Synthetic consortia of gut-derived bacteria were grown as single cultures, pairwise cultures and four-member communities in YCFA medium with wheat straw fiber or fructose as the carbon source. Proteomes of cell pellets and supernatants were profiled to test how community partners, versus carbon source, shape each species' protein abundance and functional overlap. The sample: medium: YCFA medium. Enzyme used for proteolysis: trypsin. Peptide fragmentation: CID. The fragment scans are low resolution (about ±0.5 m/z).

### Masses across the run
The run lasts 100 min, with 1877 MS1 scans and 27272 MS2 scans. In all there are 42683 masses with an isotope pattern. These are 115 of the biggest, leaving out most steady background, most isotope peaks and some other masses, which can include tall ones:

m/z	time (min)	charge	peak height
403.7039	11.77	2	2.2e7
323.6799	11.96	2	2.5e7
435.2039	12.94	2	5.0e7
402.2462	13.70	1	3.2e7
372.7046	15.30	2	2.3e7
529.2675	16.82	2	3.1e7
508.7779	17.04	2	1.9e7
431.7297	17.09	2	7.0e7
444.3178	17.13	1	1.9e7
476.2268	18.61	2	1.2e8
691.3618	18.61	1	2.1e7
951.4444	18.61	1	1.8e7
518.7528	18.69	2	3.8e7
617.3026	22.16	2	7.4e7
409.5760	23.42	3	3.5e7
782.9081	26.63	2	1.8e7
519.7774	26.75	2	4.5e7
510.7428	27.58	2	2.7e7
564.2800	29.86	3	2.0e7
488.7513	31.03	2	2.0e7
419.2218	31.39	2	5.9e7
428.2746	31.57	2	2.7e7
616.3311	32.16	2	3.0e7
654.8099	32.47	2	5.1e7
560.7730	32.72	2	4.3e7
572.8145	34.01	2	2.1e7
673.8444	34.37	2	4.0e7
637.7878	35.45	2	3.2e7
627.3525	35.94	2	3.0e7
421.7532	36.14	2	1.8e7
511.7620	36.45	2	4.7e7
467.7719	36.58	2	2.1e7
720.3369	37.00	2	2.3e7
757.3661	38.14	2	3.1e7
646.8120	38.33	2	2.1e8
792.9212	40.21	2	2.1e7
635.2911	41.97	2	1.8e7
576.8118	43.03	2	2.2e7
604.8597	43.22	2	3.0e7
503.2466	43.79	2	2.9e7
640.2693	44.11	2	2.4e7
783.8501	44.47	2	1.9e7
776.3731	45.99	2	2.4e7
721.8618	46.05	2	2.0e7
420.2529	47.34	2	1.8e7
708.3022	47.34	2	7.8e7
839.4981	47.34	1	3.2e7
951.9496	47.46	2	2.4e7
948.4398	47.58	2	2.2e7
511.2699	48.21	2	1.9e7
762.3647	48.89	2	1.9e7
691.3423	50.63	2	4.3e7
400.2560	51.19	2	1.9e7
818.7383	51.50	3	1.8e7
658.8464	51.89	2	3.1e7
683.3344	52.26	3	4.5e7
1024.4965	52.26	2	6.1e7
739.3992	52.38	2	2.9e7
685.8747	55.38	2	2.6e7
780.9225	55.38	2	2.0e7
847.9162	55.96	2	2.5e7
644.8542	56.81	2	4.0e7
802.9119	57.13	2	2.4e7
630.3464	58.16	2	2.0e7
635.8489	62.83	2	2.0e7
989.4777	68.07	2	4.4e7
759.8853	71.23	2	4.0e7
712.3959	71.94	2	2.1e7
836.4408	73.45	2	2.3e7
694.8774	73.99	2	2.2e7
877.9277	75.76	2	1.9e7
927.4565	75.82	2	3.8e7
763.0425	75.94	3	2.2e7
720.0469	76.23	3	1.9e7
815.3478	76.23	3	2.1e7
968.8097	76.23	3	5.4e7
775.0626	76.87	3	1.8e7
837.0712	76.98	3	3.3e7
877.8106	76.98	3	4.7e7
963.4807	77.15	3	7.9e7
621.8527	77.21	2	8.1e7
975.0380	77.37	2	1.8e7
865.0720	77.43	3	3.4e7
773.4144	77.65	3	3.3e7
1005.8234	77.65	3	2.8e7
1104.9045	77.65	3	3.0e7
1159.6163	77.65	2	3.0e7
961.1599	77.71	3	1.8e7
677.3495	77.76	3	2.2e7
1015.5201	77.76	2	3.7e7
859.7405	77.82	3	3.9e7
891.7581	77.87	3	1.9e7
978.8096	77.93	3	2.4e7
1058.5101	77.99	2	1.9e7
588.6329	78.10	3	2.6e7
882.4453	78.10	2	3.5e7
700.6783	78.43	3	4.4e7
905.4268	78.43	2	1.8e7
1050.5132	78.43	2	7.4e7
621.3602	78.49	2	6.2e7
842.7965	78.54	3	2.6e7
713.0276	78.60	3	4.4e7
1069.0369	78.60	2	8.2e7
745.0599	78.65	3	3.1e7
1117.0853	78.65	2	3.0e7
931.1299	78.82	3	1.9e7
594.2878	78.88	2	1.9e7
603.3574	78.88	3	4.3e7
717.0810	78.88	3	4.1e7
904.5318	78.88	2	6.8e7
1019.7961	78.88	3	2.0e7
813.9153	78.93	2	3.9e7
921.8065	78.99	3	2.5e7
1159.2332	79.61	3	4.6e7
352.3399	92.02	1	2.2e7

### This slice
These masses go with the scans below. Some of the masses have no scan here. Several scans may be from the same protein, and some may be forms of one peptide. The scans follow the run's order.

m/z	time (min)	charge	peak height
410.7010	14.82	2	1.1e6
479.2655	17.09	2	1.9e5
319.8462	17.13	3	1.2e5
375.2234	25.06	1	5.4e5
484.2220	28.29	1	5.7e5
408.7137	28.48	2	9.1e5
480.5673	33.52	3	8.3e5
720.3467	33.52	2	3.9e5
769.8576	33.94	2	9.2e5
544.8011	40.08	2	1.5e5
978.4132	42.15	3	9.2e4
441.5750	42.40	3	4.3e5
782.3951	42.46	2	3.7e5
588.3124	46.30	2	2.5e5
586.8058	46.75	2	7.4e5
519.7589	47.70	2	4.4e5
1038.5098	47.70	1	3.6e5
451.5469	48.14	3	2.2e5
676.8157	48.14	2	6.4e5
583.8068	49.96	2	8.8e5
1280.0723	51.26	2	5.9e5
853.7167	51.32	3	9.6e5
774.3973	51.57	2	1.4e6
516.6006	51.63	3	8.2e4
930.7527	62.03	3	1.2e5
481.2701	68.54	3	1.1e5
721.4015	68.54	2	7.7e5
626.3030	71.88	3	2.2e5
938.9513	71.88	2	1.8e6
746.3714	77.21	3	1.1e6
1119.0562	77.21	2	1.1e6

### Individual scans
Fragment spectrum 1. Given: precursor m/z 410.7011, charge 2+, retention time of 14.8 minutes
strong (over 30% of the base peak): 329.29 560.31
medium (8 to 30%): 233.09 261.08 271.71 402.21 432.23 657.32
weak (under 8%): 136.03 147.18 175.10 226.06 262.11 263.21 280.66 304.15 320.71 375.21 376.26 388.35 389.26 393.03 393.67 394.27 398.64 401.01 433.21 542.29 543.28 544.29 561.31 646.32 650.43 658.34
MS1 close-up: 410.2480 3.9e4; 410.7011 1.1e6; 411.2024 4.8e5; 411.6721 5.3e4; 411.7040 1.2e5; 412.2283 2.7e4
Likeliest peptide: YPQGAER
Est. probability: 99%
Protein: Ion-translocating oxidoreductase complex subunit C (rnfC, A0A1M6EGY8, Butyrivibrio fibrisolvens)
Labelled peaks: 175.10 y1, 304.15 y2, 375.21 y3, 432.23 y4, 560.31 y5, 280.66 y5^2, 657.32 y6, 329.29 y6^2, 261.08 b2, 389.26 b3, 646.32 b6, 542.29 y5-H2O, 543.28 y5-NH3, 271.71 y5-H2O^2, 233.09 a2, 433.21 y4 M+1, 544.29 y5-NH3 M+1, 561.31 y5 M+1, 658.34 y6 M+1

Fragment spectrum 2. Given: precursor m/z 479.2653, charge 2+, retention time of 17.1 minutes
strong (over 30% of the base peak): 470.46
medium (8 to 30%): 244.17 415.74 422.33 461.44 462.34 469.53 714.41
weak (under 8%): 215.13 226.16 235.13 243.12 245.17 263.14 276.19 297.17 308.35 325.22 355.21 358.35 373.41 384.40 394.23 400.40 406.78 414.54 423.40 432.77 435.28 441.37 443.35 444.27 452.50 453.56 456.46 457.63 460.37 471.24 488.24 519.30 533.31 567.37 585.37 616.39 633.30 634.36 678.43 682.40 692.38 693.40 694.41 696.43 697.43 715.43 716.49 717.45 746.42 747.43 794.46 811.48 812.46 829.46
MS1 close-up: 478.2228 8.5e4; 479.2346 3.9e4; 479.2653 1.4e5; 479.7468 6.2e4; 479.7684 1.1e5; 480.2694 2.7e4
Likeliest peptide: ELVKDEPK
Est. probability: 99%
Protein: Ion-translocating oxidoreductase complex subunit C (rnfC, A0A1M6EGY8, Butyrivibrio fibrisolvens)
Labelled peaks: 244.17 y2, 616.39 y5, 585.37 b5, 714.41 b6, 355.21 y3-H2O, 325.22 b3-NH3, 567.37 b5-H2O, 696.43 b6-H2O, 470.46 precursor-H2O^2

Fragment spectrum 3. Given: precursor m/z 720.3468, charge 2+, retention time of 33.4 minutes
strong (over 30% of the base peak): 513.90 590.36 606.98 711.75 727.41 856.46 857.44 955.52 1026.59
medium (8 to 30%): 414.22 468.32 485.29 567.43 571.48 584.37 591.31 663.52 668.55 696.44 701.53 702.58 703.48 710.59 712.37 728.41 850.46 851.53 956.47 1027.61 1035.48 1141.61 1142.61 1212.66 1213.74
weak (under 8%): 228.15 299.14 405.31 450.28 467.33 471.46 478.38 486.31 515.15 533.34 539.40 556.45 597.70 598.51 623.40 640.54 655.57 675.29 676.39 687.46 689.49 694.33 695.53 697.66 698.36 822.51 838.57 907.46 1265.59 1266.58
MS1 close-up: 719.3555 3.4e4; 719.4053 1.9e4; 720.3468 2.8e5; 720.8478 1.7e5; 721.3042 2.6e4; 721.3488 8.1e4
Likeliest peptide: NLADAVEHGQTER
Est. probability: 99%
Protein: Ion-translocating oxidoreductase complex subunit C (rnfC, A0A1M6EGY8, Butyrivibrio fibrisolvens)
Labelled peaks: 405.31 y3, 533.34 y4, 590.36 y5, 727.41 y6, 856.46 y7, 955.52 y8, 478.38 y8^2, 1026.59 y9, 513.90 y9^2, 1141.61 y10, 571.48 y10^2, 1212.66 y11, 606.98 y11^2, 663.52 y12^2, 228.15 b2, 299.14 b3, 414.22 b4, 485.29 b5, 584.37 b6, 850.46 b8, 907.46 b9, 1035.48 b10, 1265.59 b12, 838.57 y7-H2O, 467.33 b5-H2O, 468.32 b5-NH3, 567.43 b6-NH3, 695.53 b7-H2O, 696.44 b7-NH3, 556.45 a6, 822.51 a8, 711.75 precursor-H2O^2, 591.31 y5 M+1, 728.41 y6 M+1, 851.53 b8 M+1, 857.44 y7 M+1, 956.47 y8 M+1, 1027.61 y9 M+1, 1142.61 y10 M+1, 1213.74 y11 M+1, 1266.58 b12 M+1

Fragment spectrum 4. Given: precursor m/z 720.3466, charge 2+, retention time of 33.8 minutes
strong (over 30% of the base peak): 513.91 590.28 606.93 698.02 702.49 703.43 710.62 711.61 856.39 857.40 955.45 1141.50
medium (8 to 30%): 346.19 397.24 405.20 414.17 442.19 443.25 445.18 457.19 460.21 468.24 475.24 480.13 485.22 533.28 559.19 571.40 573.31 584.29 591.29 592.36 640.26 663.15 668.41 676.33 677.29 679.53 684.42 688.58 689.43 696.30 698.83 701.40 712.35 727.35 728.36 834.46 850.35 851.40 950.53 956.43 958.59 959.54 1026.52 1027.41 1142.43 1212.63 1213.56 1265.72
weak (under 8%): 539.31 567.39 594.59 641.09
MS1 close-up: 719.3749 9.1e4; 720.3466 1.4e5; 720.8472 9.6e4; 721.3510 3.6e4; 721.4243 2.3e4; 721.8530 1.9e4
Same precursor as scan 3 and at about the same time. Recurring here: scan 3's y7, y8, y9, y9^2, y10, y10^2, y11 and y11^2.
Likeliest peptide: NLADAVEHGQTER
Est. probability: 99%
Protein: Ion-translocating oxidoreductase complex subunit C (rnfC, A0A1M6EGY8, Butyrivibrio fibrisolvens)
Labelled peaks: 405.20 y3, 533.28 y4, 590.28 y5, 727.35 y6, 856.39 y7, 955.45 y8, 1026.52 y9, 513.91 y9^2, 1141.50 y10, 571.40 y10^2, 1212.63 y11, 606.93 y11^2, 414.17 b4, 485.22 b5, 584.29 b6, 850.35 b8, 1265.72 b12, 573.31 y5-NH3, 397.24 b4-NH3, 468.24 b5-NH3, 567.39 b6-NH3, 696.30 b7-NH3, 457.19 a5, 711.61 precursor-H2O^2, 591.29 y5 M+1, 728.36 y6 M+1, 851.40 b8 M+1, 857.40 y7 M+1, 956.43 y8 M+1, 1027.41 y9 M+1, 1142.43 y10 M+1, 1213.56 y11 M+1

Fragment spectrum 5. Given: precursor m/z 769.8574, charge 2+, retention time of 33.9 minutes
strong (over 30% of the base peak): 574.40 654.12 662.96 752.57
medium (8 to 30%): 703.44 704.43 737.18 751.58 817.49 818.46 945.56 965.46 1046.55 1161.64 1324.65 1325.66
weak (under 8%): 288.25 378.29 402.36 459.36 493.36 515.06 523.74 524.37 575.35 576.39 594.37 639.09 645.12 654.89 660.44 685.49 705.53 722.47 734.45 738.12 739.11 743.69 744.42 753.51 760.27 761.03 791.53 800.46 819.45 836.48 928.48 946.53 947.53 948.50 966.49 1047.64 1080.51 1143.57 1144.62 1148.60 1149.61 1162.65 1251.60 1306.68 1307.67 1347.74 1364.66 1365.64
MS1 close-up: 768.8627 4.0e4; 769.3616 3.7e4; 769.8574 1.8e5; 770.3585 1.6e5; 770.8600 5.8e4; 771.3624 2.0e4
Likeliest peptide: unknown

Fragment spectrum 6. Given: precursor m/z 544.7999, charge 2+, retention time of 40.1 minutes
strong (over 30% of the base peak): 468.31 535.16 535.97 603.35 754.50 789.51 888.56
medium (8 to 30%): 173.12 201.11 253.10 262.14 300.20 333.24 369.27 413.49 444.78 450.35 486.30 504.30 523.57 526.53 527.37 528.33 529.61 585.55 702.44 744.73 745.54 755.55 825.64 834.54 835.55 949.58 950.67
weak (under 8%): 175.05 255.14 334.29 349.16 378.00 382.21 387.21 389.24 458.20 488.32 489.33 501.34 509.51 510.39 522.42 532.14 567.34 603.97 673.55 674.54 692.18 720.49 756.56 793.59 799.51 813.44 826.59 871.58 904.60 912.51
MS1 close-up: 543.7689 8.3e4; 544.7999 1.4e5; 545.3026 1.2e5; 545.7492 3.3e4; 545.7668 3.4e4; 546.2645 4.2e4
Likeliest peptide: TVVSVVDVDR
Est. probability: 99%
Protein: GTPase, G3E family (SAMN02745229_03558, A0A1M6DNV0, Butyrivibrio fibrisolvens)
Labelled peaks: 175.05 y1, 389.24 y3, 504.30 y4, 603.35 y5, 702.44 y6, 789.51 y7, 888.56 y8, 444.78 y8^2, 201.11 b2, 300.20 b3, 387.21 b4, 486.30 b5, 585.55 b6, 799.51 b8, 871.58 y8-NH3, 369.27 b4-H2O, 468.31 b5-H2O, 567.34 b6-H2O, 173.12 a2

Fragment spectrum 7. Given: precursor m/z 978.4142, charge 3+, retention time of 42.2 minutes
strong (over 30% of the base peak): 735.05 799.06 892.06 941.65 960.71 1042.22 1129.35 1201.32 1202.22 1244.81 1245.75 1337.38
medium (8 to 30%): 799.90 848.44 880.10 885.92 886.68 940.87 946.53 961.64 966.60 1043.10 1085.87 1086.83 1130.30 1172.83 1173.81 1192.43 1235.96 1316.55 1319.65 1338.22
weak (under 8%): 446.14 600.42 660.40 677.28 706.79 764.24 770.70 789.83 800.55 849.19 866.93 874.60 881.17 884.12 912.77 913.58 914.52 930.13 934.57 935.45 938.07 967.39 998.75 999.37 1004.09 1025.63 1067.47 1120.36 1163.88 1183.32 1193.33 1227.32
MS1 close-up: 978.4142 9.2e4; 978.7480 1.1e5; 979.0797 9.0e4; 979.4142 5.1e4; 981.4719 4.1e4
Likeliest peptide: MEGQSGSSSSDGGAVGAGPDRDEYFADAGR
Est. probability: 99%
Protein: DNA segregation ATPase FtsK/SpoIIIE, S-DNA-T family (SAMN02745229_00058, A0A1M5PPT2, Butyrivibrio fibrisolvens)
Labelled peaks: 799.06 y7, 848.44 y16^2, 940.87 y19^2, 1042.22 y21^2, 1085.87 y22^2, 1129.35 y23^2, 1172.83 y24^2, 1201.32 y25^2, 1244.81 y26^2, 764.24 b8, 938.07 b10, 1192.43 y25-NH3^2 or y25-H2O^2, 1235.96 y26-NH3^2 or y26-H2O^2, 1337.38 b15 or y28^2, 799.90 y7 M+1

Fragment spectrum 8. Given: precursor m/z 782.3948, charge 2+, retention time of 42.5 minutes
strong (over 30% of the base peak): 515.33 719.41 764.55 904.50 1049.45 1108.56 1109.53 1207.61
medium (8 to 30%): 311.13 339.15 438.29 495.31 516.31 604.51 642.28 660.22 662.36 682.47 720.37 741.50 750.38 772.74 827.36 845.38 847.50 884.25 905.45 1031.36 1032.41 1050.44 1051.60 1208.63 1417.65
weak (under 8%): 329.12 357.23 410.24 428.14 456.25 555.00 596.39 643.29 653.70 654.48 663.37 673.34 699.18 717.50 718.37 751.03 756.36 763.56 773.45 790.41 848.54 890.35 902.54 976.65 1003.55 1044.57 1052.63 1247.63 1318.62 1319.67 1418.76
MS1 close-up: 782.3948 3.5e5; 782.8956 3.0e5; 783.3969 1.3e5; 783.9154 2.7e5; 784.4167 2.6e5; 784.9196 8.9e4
Likeliest peptide: EAGVVGM(+15.99)GGAGFPTAVK
Est. probability: 99%
Protein: Ion-translocating oxidoreductase complex subunit C (rnfC, A0A1M6EGY8, Butyrivibrio fibrisolvens)
Labelled peaks: 515.33 y5, 662.36 y6, 719.41 y7, 790.41 y8, 847.50 y9, 904.50 y10, 1051.60 y11, 1108.56 y12, 555.00 y12^2, 1207.61 y13, 604.51 y13^2, 682.47 y15^2, 357.23 b4, 456.25 b5, 660.22 b7, 845.38 b10, 902.54 b11, 1049.45 b12, 1247.63 b14, 1318.62 b15, 1417.65 b16, 673.34 y15-H2O^2, 339.15 b4-H2O, 438.29 b5-H2O, 495.31 b6-H2O, 642.28 b7-H2O, 756.36 b9-H2O, 827.36 b10-H2O, 1031.36 b12-H2O, 329.12 a4, 516.31 y5 M+1, 663.37 y6 M+1, 720.37 y7 M+1, 848.54 y9 M+1, 905.45 y10 M+1, 1032.41 b12-H2O M+1, 1050.44 b12 M+1, 1052.63 y11 M+1, 1109.53 y12 M+1, 1208.63 y13 M+1, 1418.76 b16 M+1

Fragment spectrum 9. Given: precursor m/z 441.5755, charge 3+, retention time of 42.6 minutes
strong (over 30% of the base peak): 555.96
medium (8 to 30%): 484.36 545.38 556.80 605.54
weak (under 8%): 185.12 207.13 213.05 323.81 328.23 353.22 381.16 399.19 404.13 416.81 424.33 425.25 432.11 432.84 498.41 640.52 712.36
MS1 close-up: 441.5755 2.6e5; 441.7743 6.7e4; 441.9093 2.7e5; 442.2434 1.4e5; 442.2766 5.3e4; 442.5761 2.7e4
Likeliest peptide: LVDYGEFPVKR
Est. probability: 98%
Protein: ABC-type glycerol-3-phosphate transport system, substrate-binding protein (SAMN02745229_00490, A0A1M5T5D0, Butyrivibrio fibrisolvens)
Labelled peaks: 323.81 y5^2, 416.81 y7^2, 498.41 y8^2, 555.96 y9^2, 605.54 y10^2, 213.05 b2, 328.23 b3, 185.12 a2

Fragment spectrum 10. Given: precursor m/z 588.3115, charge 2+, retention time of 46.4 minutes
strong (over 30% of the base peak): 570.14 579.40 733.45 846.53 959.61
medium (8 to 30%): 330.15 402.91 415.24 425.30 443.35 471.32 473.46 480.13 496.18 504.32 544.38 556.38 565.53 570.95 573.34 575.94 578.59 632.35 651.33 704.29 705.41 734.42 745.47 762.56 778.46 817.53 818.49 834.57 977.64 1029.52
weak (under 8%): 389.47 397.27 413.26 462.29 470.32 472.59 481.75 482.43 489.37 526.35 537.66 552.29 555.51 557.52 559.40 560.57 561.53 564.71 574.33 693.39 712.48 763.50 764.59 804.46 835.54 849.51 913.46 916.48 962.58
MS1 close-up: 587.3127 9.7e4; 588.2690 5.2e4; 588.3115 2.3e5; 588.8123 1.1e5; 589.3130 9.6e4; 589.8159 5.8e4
Likeliest peptide: TDLLTQDELK
Est. probability: 99%
Protein: GTPase, G3E family (SAMN02745229_03558, A0A1M6DNV0, Butyrivibrio fibrisolvens)
Labelled peaks: 504.32 y4, 632.35 y5, 733.45 y6, 846.53 y7, 959.61 y8, 330.15 b3, 443.35 b4, 544.38 b5, 916.48 b8, 1029.52 b9, 425.30 b4-H2O, 526.35 b5-H2O, 579.40 precursor-H2O^2, 734.42 y6 M+1

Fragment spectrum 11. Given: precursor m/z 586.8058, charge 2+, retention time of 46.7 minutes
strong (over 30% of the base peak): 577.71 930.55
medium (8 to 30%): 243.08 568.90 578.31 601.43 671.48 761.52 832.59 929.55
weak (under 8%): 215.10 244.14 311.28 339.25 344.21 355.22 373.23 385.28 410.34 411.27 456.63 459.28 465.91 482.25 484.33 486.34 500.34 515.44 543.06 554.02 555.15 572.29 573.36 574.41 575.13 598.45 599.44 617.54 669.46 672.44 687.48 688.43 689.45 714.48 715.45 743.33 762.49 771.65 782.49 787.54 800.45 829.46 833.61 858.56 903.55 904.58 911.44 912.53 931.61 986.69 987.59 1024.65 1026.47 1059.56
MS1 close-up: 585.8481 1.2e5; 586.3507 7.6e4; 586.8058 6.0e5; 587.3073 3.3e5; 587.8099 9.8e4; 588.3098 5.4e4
Likeliest peptide: EETVIDIEPK
Est. probability: 90%
Protein: Methionine--tRNA ligase (metG, C6LLU4, Marvinbryantia formatexigens)
Labelled peaks: 373.23 y3, 486.34 y4, 601.43 y5, 714.48 y6, 459.28 b4, 572.29 b5, 687.48 b6, 800.45 b7, 929.55 b8, 355.22 y3-H2O, 669.46 b6-H2O, 782.49 b7-H2O, 911.44 b8-H2O, 577.71 precursor-H2O^2, 715.45 y6 M+1, 912.53 b8-H2O M+1

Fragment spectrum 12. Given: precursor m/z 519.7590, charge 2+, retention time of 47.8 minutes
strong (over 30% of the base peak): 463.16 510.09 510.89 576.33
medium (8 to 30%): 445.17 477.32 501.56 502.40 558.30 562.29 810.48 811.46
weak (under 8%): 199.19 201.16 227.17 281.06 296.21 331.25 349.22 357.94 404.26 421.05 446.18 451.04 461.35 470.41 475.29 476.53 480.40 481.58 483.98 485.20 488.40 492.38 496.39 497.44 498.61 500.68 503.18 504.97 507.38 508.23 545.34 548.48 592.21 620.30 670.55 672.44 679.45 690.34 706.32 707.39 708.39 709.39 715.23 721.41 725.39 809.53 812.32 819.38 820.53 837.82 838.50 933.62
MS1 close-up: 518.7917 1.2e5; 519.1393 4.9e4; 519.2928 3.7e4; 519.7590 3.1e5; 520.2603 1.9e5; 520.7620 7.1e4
Likeliest peptide: ISIYVNENS
Est. probability: 99%
Protein: ABC-type glycerol-3-phosphate transport system, substrate-binding protein (SAMN02745229_00490, A0A1M5T5D0, Butyrivibrio fibrisolvens)
Labelled peaks: 349.22 y3, 463.16 y4, 562.29 y5, 725.39 y6, 838.50 y7, 201.16 b2, 477.32 b4, 576.33 b5, 690.34 b6, 819.38 b7, 933.62 b8, 331.25 y3-H2O, 445.17 y4-H2O, 707.39 y6-H2O, 296.21 b3-H2O, 558.30 b5-H2O, 672.44 b6-H2O, 510.89 precursor-H2O^2

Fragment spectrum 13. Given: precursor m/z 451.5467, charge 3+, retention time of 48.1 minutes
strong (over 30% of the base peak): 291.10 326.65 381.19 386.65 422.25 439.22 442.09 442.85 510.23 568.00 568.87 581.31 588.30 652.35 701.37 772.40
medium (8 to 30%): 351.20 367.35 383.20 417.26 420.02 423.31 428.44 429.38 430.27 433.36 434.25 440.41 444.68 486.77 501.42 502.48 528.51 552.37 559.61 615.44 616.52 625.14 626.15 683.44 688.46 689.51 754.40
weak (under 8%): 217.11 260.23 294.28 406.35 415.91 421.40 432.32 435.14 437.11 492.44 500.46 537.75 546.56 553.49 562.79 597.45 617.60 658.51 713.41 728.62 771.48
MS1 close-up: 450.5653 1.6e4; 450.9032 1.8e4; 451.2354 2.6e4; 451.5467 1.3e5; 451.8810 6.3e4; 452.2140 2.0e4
Likeliest peptide: SELEELAAESM(+15.99)K
Est. probability: 99%
Protein: ABC-type glycerol-3-phosphate transport system, substrate-binding protein (SAMN02745229_00490, A0A1M5T5D0, Butyrivibrio fibrisolvens)
Labelled peaks: 294.28 y2, 381.19 y3, 510.23 y4, 581.31 y5, 652.35 y6, 326.65 y6^2, 383.20 y7^2, 568.87 y10^2, 217.11 b2, 588.30 b5, 701.37 b6, 351.20 b6^2, 772.40 b7, 386.65 b7^2, 422.25 b8^2, 486.77 b9^2, 754.40 b7-H2O

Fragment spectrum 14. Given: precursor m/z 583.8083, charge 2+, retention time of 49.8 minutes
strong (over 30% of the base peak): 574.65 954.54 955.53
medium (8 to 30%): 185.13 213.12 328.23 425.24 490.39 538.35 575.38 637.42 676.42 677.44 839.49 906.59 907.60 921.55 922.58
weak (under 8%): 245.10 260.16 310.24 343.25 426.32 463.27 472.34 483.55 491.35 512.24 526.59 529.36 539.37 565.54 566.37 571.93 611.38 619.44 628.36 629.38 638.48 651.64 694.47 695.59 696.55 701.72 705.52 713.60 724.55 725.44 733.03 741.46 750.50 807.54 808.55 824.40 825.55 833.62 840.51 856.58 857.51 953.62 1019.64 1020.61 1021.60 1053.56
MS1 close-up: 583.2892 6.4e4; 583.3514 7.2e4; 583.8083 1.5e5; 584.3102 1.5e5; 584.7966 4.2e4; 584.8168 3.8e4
Likeliest peptide: LVDYGEFPVK
Est. probability: 99%
Protein: ABC-type glycerol-3-phosphate transport system, substrate-binding protein (SAMN02745229_00490, A0A1M5T5D0, Butyrivibrio fibrisolvens)
Labelled peaks: 343.25 y3, 490.39 y4, 619.44 y5, 676.42 y6, 839.49 y7, 954.54 y8, 1053.56 y9, 213.12 b2, 328.23 b3, 491.35 b4, 824.40 b7, 921.55 b8, 1020.61 b9, 472.34 y4-H2O, 185.13 a2, 463.27 a4, 574.65 precursor-H2O^2, 825.55 b7 M+1, 840.51 y7 M+1, 955.53 y8 M+1, 1021.60 b9 M+1

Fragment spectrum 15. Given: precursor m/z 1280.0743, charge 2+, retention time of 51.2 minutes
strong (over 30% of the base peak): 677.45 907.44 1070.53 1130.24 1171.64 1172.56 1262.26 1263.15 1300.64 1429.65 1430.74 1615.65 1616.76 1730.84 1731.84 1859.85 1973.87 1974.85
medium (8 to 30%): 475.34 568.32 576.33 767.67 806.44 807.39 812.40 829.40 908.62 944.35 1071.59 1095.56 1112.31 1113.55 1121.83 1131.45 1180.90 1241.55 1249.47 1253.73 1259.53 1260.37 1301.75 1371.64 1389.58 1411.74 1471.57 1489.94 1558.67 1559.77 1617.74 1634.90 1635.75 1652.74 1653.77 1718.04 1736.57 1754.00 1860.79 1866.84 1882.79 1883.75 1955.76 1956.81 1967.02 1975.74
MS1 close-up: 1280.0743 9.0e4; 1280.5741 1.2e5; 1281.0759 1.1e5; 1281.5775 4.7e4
Likeliest peptide: AQTWVNEDGEEETYTETTTIGGK
Est. probability: 99%
Protein: ABC-type glycerol-3-phosphate transport system, substrate-binding protein (SAMN02745229_00490, A0A1M5T5D0, Butyrivibrio fibrisolvens)
Labelled peaks: 475.34 y5, 576.33 y6, 677.45 y7, 806.44 y8, 907.44 y9, 1070.53 y10, 1171.64 y11, 1300.64 y12, 1429.65 y13, 1558.67 y14, 1615.65 y15, 1730.84 y16, 1859.85 y17, 1973.87 y18, 1130.24 y20^2, 829.40 b7, 944.35 b8, 1259.53 b11, 1652.74 b14, 1882.79 b16, 1411.74 y13-H2O, 568.32 b5-H2O, 812.40 b7-NH3, 1113.55 b10-NH3, 1241.55 b11-H2O, 1371.64 b12-NH3, 1471.57 b13-H2O, 1955.76 y18-H2O or a17, 807.39 y8 M+1, 908.62 y9 M+1, 1071.59 y10 M+1, 1172.56 y11 M+1, 1260.37 b11 M+1, 1301.75 y12 M+1, 1430.74 y13 M+1, 1559.77 y14 M+1, 1616.76 y15 M+1, 1653.77 b14 M+1, 1731.84 y16 M+1, 1860.79 y17 M+1, 1883.75 b16 M+1, 1974.85 y18 M+1

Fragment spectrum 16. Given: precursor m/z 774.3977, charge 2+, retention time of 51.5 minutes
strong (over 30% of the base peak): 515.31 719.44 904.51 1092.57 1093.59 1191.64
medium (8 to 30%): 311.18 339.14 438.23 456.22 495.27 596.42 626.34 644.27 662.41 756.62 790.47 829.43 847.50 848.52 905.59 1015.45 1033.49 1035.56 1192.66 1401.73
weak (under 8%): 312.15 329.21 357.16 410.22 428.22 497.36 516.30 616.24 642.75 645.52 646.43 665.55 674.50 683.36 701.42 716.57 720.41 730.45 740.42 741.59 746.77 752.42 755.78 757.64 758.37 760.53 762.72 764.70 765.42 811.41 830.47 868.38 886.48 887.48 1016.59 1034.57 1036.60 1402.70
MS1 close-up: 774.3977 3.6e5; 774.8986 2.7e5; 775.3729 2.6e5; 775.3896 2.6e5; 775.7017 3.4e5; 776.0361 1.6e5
Compared with scan 8, the neutral mass is about 15.99 Da lighter. Recurring here: scan 8's b4, b5, y5, y6, y7, y8, y9 and y10. Shifted by that mass: scan 8's b7 to 644.27, b10 to 829.43, b12 to 1033.49, b16 to 1401.73, y11 to 1035.56.
Likeliest peptide: EAGVVGMGGAGFPTAVK
Est. probability: 99%
Protein: Ion-translocating oxidoreductase complex subunit C (rnfC, A0A1M6EGY8, Butyrivibrio fibrisolvens)
Labelled peaks: 515.31 y5, 662.41 y6, 719.44 y7, 790.47 y8, 847.50 y9, 904.51 y10, 1035.56 y11, 1092.57 y12, 1191.64 y13, 596.42 y13^2, 674.50 y15^2, 357.16 b4, 456.22 b5, 644.27 b7, 758.37 b9, 829.43 b10, 1033.49 b12, 1401.73 b16, 497.36 y5-H2O, 339.14 b4-H2O, 438.23 b5-H2O, 495.27 b6-H2O, 626.34 b7-H2O, 683.36 b8-H2O, 740.42 b9-H2O, 811.41 b10-H2O, 868.38 b11-H2O, 1015.45 b12-H2O, 329.21 a4, 428.22 a5, 616.24 a7, 730.45 a9, 765.42 precursor-H2O^2, 516.30 y5 M+1, 720.41 y7 M+1, 848.52 y9 M+1, 905.59 y10 M+1, 1016.59 b12-H2O M+1, 1034.57 b12 M+1, 1036.60 y11 M+1, 1093.59 y12 M+1, 1192.66 y13 M+1, 1402.70 b16 M+1

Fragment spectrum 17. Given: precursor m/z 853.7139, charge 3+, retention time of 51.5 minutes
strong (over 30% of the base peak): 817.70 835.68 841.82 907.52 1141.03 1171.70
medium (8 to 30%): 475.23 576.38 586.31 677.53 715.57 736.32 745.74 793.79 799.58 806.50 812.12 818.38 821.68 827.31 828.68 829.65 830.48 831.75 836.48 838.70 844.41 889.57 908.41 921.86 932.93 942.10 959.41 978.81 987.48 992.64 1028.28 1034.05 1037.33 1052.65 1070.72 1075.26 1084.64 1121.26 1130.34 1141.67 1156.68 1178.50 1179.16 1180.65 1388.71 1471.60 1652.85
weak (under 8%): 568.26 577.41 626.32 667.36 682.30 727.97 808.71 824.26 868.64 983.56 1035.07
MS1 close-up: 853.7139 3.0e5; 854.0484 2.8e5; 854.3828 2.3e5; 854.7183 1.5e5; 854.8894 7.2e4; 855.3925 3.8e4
Same neutral mass as scan 15, in a different charge state and at about the same time. Recurring here: that scan's b14, y5, y6, y7, y8, y9, y10 and y11.
Likeliest peptide: AQTWVNEDGEEETYTETTTIGGK
Est. probability: 99%
Protein: ABC-type glycerol-3-phosphate transport system, substrate-binding protein (SAMN02745229_00490, A0A1M5T5D0, Butyrivibrio fibrisolvens)
Labelled peaks: 475.23 y5, 576.38 y6, 677.53 y7, 806.50 y8, 907.52 y9, 1070.72 y10, 1171.70 y11, 715.57 y13^2, 808.71 y15^2, 987.48 y18^2, 1037.33 y19^2, 1180.65 y21^2, 1388.71 b12, 745.74 b13^2, 1652.85 b14, 827.31 b14^2, 942.10 b16^2, 992.64 b17^2, 1178.50 b21^2, 889.57 y9-H2O, 1052.65 y10-H2O, 799.58 y15-H2O^2, 1121.26 y20-H2O^2, 568.26 b5-H2O, 682.30 b6-H2O, 736.32 b13-H2O^2, 817.70 b14-H2O^2, 868.64 b15-H2O^2, 932.93 b16-H2O^2, 1034.05 b18-H2O^2, 1084.64 b19-H2O^2, 1141.03 b20-H2O^2, 586.31 b5 or y11^2, 1130.34 y20^2 or b10, 908.41 y9 M+1

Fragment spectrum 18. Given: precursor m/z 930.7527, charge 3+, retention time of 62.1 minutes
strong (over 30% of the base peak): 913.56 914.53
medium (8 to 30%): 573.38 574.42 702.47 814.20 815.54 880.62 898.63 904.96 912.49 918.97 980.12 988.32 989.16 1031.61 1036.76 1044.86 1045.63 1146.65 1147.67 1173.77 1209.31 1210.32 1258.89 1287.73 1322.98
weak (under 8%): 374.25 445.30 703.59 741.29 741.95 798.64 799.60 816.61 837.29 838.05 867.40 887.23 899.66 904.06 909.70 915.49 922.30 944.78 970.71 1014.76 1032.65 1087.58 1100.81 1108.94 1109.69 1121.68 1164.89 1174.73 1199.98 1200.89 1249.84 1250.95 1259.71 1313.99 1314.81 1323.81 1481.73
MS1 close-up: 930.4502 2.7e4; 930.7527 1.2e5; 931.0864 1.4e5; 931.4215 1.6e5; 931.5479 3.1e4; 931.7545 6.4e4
Likeliest peptide: VTDFLKEDSDDDTYDSEIQEAVQK
Est. probability: 99%
Protein: DNA segregation ATPase FtsK/SpoIIIE, S-DNA-T family (SAMN02745229_00058, A0A1M5PPT2, Butyrivibrio fibrisolvens)
Labelled peaks: 374.25 y3, 574.42 y5, 702.47 y6, 815.54 y7, 1031.61 y9, 1146.65 y10, 1481.73 b13, 880.62 b15^2, 988.32 b17^2, 1044.86 b18^2, 1173.77 b20^2, 1209.31 b21^2, 1258.89 b22^2, 1322.98 b23^2, 814.20 b14-H2O^2, 703.59 y6 M+1, 816.61 y7 M+1, 1032.65 y9 M+1, 1147.67 y10 M+1

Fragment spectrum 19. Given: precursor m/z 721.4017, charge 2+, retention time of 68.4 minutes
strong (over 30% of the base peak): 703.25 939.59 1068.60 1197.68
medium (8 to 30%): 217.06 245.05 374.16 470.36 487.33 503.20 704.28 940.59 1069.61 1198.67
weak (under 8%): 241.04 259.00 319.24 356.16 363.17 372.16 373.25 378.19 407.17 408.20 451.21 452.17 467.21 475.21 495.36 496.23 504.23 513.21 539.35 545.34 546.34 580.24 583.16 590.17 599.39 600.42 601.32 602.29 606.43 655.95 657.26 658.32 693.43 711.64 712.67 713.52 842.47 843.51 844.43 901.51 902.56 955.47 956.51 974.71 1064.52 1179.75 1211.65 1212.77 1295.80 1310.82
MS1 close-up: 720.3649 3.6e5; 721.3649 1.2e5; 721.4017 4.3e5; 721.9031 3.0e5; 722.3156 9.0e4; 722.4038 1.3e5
Likeliest peptide: MIEEPELIIGGLK
Est. probability: 99%
Protein: Ion-translocating oxidoreductase complex subunit C (rnfC, A0A1M6EGY8, Butyrivibrio fibrisolvens)
Labelled peaks: 487.33 y5, 600.42 y6, 939.59 y9, 1068.60 y10, 1197.68 y11, 599.39 y11^2, 655.95 y12^2, 245.05 b2, 503.20 b4, 955.47 b8, 1179.75 y11-H2O, 217.06 a2, 475.21 a4, 374.16 b3 or y4, 470.36 y9^2 or y5-NH3, 504.23 b4 M+1, 940.59 y9 M+1, 956.51 b8 M+1, 1069.61 y10 M+1, 1198.67 y11 M+1

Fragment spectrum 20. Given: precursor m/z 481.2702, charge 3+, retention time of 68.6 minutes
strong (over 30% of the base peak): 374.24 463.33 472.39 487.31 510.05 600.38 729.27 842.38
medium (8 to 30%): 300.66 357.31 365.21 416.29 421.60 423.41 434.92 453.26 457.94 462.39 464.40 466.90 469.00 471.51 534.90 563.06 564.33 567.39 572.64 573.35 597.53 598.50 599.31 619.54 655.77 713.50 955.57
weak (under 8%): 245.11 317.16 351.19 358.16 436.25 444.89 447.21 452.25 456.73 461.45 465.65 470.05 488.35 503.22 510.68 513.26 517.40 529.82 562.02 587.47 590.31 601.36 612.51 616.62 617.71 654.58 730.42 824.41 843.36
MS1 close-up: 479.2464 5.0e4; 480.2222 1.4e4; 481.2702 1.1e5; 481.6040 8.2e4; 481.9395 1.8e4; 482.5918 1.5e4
The same neutral mass as scan 19, in a different charge state and at about the same time. Recurring here: that scan's b2, b4, b8, y5, y6 and y12^2.
Likeliest peptide: MIEEPELIIGGLK
Est. probability: 99%
Protein: Ion-translocating oxidoreductase complex subunit C (rnfC, A0A1M6EGY8, Butyrivibrio fibrisolvens)
Labelled peaks: 317.16 y3, 374.24 y4, 487.31 y5, 600.38 y6, 713.50 y7, 357.31 y7^2, 655.77 y12^2, 245.11 b2, 503.22 b4, 729.27 b6, 365.21 b6^2, 842.38 b7, 955.57 b8, 824.41 b7-H2O, 300.66 y6^2 or b5^2, 421.60 b7^2 or y8^2, 534.90 b9^2 or y10^2, 488.35 y5 M+1, 601.36 y6 M+1, 730.42 b6 M+1, 843.36 b7 M+1

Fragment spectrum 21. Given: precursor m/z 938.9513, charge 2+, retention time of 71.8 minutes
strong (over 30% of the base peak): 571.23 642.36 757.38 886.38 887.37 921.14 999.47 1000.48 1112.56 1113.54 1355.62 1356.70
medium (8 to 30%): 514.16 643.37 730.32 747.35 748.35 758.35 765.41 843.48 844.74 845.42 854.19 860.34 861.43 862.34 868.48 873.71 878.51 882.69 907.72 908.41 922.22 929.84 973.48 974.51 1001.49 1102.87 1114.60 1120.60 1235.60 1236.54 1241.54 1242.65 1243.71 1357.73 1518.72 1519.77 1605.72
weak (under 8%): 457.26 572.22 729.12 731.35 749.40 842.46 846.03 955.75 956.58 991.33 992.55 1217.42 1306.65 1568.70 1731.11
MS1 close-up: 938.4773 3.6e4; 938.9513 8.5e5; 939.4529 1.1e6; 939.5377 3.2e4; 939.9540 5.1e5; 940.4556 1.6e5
Likeliest peptide: IGTSYNELLEDAGGFYK
Est. probability: 99%
Protein: Ion-translocating oxidoreductase complex subunit C (rnfC, A0A1M6EGY8, Butyrivibrio fibrisolvens)
Labelled peaks: 457.26 y3, 514.16 y4, 571.23 y5, 642.36 y6, 757.38 y7, 886.38 y8, 999.47 y9, 1112.56 y10, 1241.54 y11, 1355.62 y12, 1518.72 y13, 1605.72 y14, 854.19 y15^2, 882.69 y16^2, 765.41 b7, 878.51 b8, 1120.60 b10, 1235.60 b11, 1306.65 b12, 747.35 b7-H2O, 748.35 b7-NH3, 860.34 b8-H2O, 861.43 b8-NH3, 973.48 b9-H2O, 1217.42 b11-H2O, 929.84 precursor-H2O^2, 572.22 y5 M+1, 643.37 y6 M+1, 749.40 b7-NH3 M+1, 758.35 y7 M+1, 862.34 b8-NH3 M+1, 887.37 y8 M+1, 1000.48 y9 M+1, 1113.54 y10 M+1, 1236.54 b11 M+1, 1242.65 y11 M+1, 1356.70 y12 M+1, 1519.77 y13 M+1

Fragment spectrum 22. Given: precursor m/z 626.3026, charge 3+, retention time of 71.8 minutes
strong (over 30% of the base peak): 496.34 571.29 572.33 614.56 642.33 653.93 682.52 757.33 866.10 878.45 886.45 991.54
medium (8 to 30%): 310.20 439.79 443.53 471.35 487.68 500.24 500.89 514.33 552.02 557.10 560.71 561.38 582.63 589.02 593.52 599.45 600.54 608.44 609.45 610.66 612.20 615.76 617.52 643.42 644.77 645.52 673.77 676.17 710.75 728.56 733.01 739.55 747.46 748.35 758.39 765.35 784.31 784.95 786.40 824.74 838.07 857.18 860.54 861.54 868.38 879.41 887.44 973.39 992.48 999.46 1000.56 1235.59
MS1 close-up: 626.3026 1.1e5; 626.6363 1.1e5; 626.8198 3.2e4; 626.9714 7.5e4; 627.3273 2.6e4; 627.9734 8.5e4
The same neutral mass as scan 21, at another charge and at about the same time. Shared peaks include scan 21's b8, b11, y4, y5, y6, y7, y8 and y9.
Likeliest peptide: IGTSYNELLEDAGGFYK
Est. probability: 99%
Protein: Ion-translocating oxidoreductase complex subunit C (rnfC, A0A1M6EGY8, Butyrivibrio fibrisolvens)
Labelled peaks: 310.20 y2, 514.33 y4, 571.29 y5, 642.33 y6, 757.33 y7, 886.45 y8, 999.46 y9, 500.24 y9^2, 557.10 y10^2, 765.35 b7, 878.45 b8, 439.79 b8^2, 991.54 b9, 496.34 b9^2, 560.71 b10^2, 1235.59 b11, 653.93 b12^2, 682.52 b13^2, 710.75 b14^2, 784.31 b15^2, 866.10 b16^2, 552.02 b10-H2O^2, 609.45 b11-H2O^2, 644.77 b12-H2O^2, 572.33 y5 M+1, 643.42 y6 M+1, 758.39 y7 M+1, 879.41 b8 M+1, 887.44 y8 M+1, 992.48 b9 M+1, 1000.56 y9 M+1

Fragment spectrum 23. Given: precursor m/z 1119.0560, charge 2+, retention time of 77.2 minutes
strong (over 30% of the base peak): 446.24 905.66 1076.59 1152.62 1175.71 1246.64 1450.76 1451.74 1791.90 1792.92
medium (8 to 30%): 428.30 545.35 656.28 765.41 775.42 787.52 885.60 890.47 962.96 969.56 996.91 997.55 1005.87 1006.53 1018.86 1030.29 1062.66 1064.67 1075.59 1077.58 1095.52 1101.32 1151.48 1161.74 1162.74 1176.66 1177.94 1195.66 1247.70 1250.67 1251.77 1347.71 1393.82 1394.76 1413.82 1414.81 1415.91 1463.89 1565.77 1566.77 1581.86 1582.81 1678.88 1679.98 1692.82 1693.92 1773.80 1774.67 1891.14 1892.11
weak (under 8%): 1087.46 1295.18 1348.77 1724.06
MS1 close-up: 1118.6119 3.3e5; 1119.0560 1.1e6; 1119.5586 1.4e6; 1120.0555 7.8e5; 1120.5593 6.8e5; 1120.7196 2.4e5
Likeliest peptide: IISGGPMMGFAVWDTEVPTTK
Est. probability: 99%
Protein: Ion-translocating oxidoreductase complex subunit C (rnfC, A0A1M6EGY8, Butyrivibrio fibrisolvens)
Labelled peaks: 446.24 y4, 545.35 y5, 775.42 y7, 890.47 y8, 1076.59 y9, 1175.71 y10, 1246.64 y11, 1393.82 y12, 1450.76 y13, 1581.86 y14, 905.66 y16^2, 428.30 b5, 656.28 b7, 787.52 b8, 1161.74 b12, 1347.71 b13, 1692.82 b16, 1791.90 b17, 1773.80 b17-H2O, 1062.66 b11 or y20^2, 1077.58 y9 M+1, 1162.74 b12 M+1, 1176.66 y10 M+1, 1247.70 y11 M+1, 1348.77 b13 M+1, 1394.76 y12 M+1, 1451.74 y13 M+1, 1582.81 y14 M+1, 1693.92 b16 M+1, 1774.67 b17-H2O M+1, 1792.92 b17 M+1

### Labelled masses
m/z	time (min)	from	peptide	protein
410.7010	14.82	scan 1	YPQGAER	rnfC
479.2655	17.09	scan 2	ELVKDEPK	rnfC
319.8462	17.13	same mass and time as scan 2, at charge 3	ELVKDEPK	rnfC
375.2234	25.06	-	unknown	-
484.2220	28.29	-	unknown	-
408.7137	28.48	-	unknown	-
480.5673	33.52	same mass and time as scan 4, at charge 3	NLADAVEHGQTER	rnfC
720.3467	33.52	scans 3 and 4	NLADAVEHGQTER	rnfC
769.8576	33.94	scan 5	unknown	-
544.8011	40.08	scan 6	TVVSVVDVDR	GTPase, G3E family (A0A1M6DNV0)
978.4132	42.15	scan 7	MEGQSGSSSSDGGAVGAGPDRDEYFADAGR	DNA segregation ATPase FtsK/SpoIIIE, S-DNA-T family (A0A1M5PPT2)
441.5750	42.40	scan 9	LVDYGEFPVKR	ABC-type glycerol-3-phosphate transport system, substrate-binding protein (A0A1M5T5D0)
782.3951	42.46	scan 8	EAGVVGM(+15.99)GGAGFPTAVK	rnfC
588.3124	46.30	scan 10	TDLLTQDELK	GTPase, G3E family (A0A1M6DNV0)
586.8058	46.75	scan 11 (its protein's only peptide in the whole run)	EETVIDIEPK	metG (rests on one peptide)
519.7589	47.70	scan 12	ISIYVNENS	ABC-type glycerol-3-phosphate transport system, substrate-binding protein (A0A1M5T5D0)
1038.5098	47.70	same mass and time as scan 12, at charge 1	ISIYVNENS	ABC-type glycerol-3-phosphate transport system, substrate-binding protein (A0A1M5T5D0)
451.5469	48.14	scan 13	SELEELAAESM(+15.99)K	ABC-type glycerol-3-phosphate transport system, substrate-binding protein (A0A1M5T5D0)
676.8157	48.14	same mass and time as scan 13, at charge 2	SELEELAAESM(+15.99)K	ABC-type glycerol-3-phosphate transport system, substrate-binding protein (A0A1M5T5D0)
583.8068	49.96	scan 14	LVDYGEFPVK	ABC-type glycerol-3-phosphate transport system, substrate-binding protein (A0A1M5T5D0)
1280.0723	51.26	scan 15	AQTWVNEDGEEETYTETTTIGGK	ABC-type glycerol-3-phosphate transport system, substrate-binding protein (A0A1M5T5D0)
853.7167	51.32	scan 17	AQTWVNEDGEEETYTETTTIGGK	ABC-type glycerol-3-phosphate transport system, substrate-binding protein (A0A1M5T5D0)
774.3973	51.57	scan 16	EAGVVGMGGAGFPTAVK	rnfC
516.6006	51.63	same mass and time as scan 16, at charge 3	EAGVVGMGGAGFPTAVK	rnfC
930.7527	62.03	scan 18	VTDFLKEDSDDDTYDSEIQEAVQK	DNA segregation ATPase FtsK/SpoIIIE, S-DNA-T family (A0A1M5PPT2)
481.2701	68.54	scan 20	MIEEPELIIGGLK	rnfC
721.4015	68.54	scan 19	MIEEPELIIGGLK	rnfC
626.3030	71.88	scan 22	IGTSYNELLEDAGGFYK	rnfC
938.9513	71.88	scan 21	IGTSYNELLEDAGGFYK	rnfC
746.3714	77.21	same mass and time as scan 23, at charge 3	IISGGPMMGFAVWDTEVPTTK	rnfC
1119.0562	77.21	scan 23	IISGGPMMGFAVWDTEVPTTK	rnfC

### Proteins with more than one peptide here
- Scans 1, 2, 3, 4, 8, 16, 19, 20, 21, 22 and 23: 7 peptides of Ion-translocating oxidoreductase complex subunit C (rnfC, A0A1M6EGY8, Butyrivibrio fibrisolvens). These scans cover residues 130-146, 176-188, 216-223, 233-239, 304-320, 325-345 and 384-396 of its 439 residues.
- Scans 6 and 10: 2 peptides of GTPase, G3E family (SAMN02745229_03558, A0A1M6DNV0, Butyrivibrio fibrisolvens). These scans cover residues 127-136 and 175-184 of its 371 residues.
- Scans 7 and 18: 2 peptides of DNA segregation ATPase FtsK/SpoIIIE, S-DNA-T family (SAMN02745229_00058, A0A1M5PPT2, Butyrivibrio fibrisolvens). These scans cover residues 907-960 of its 1023 residues.
- Scans 9, 12, 13, 14, 15 and 17: 5 peptides of ABC-type glycerol-3-phosphate transport system, substrate-binding protein (SAMN02745229_00490, A0A1M5T5D0, Butyrivibrio fibrisolvens). These scans cover residues 639-684 and 745-753 of its 753 residues.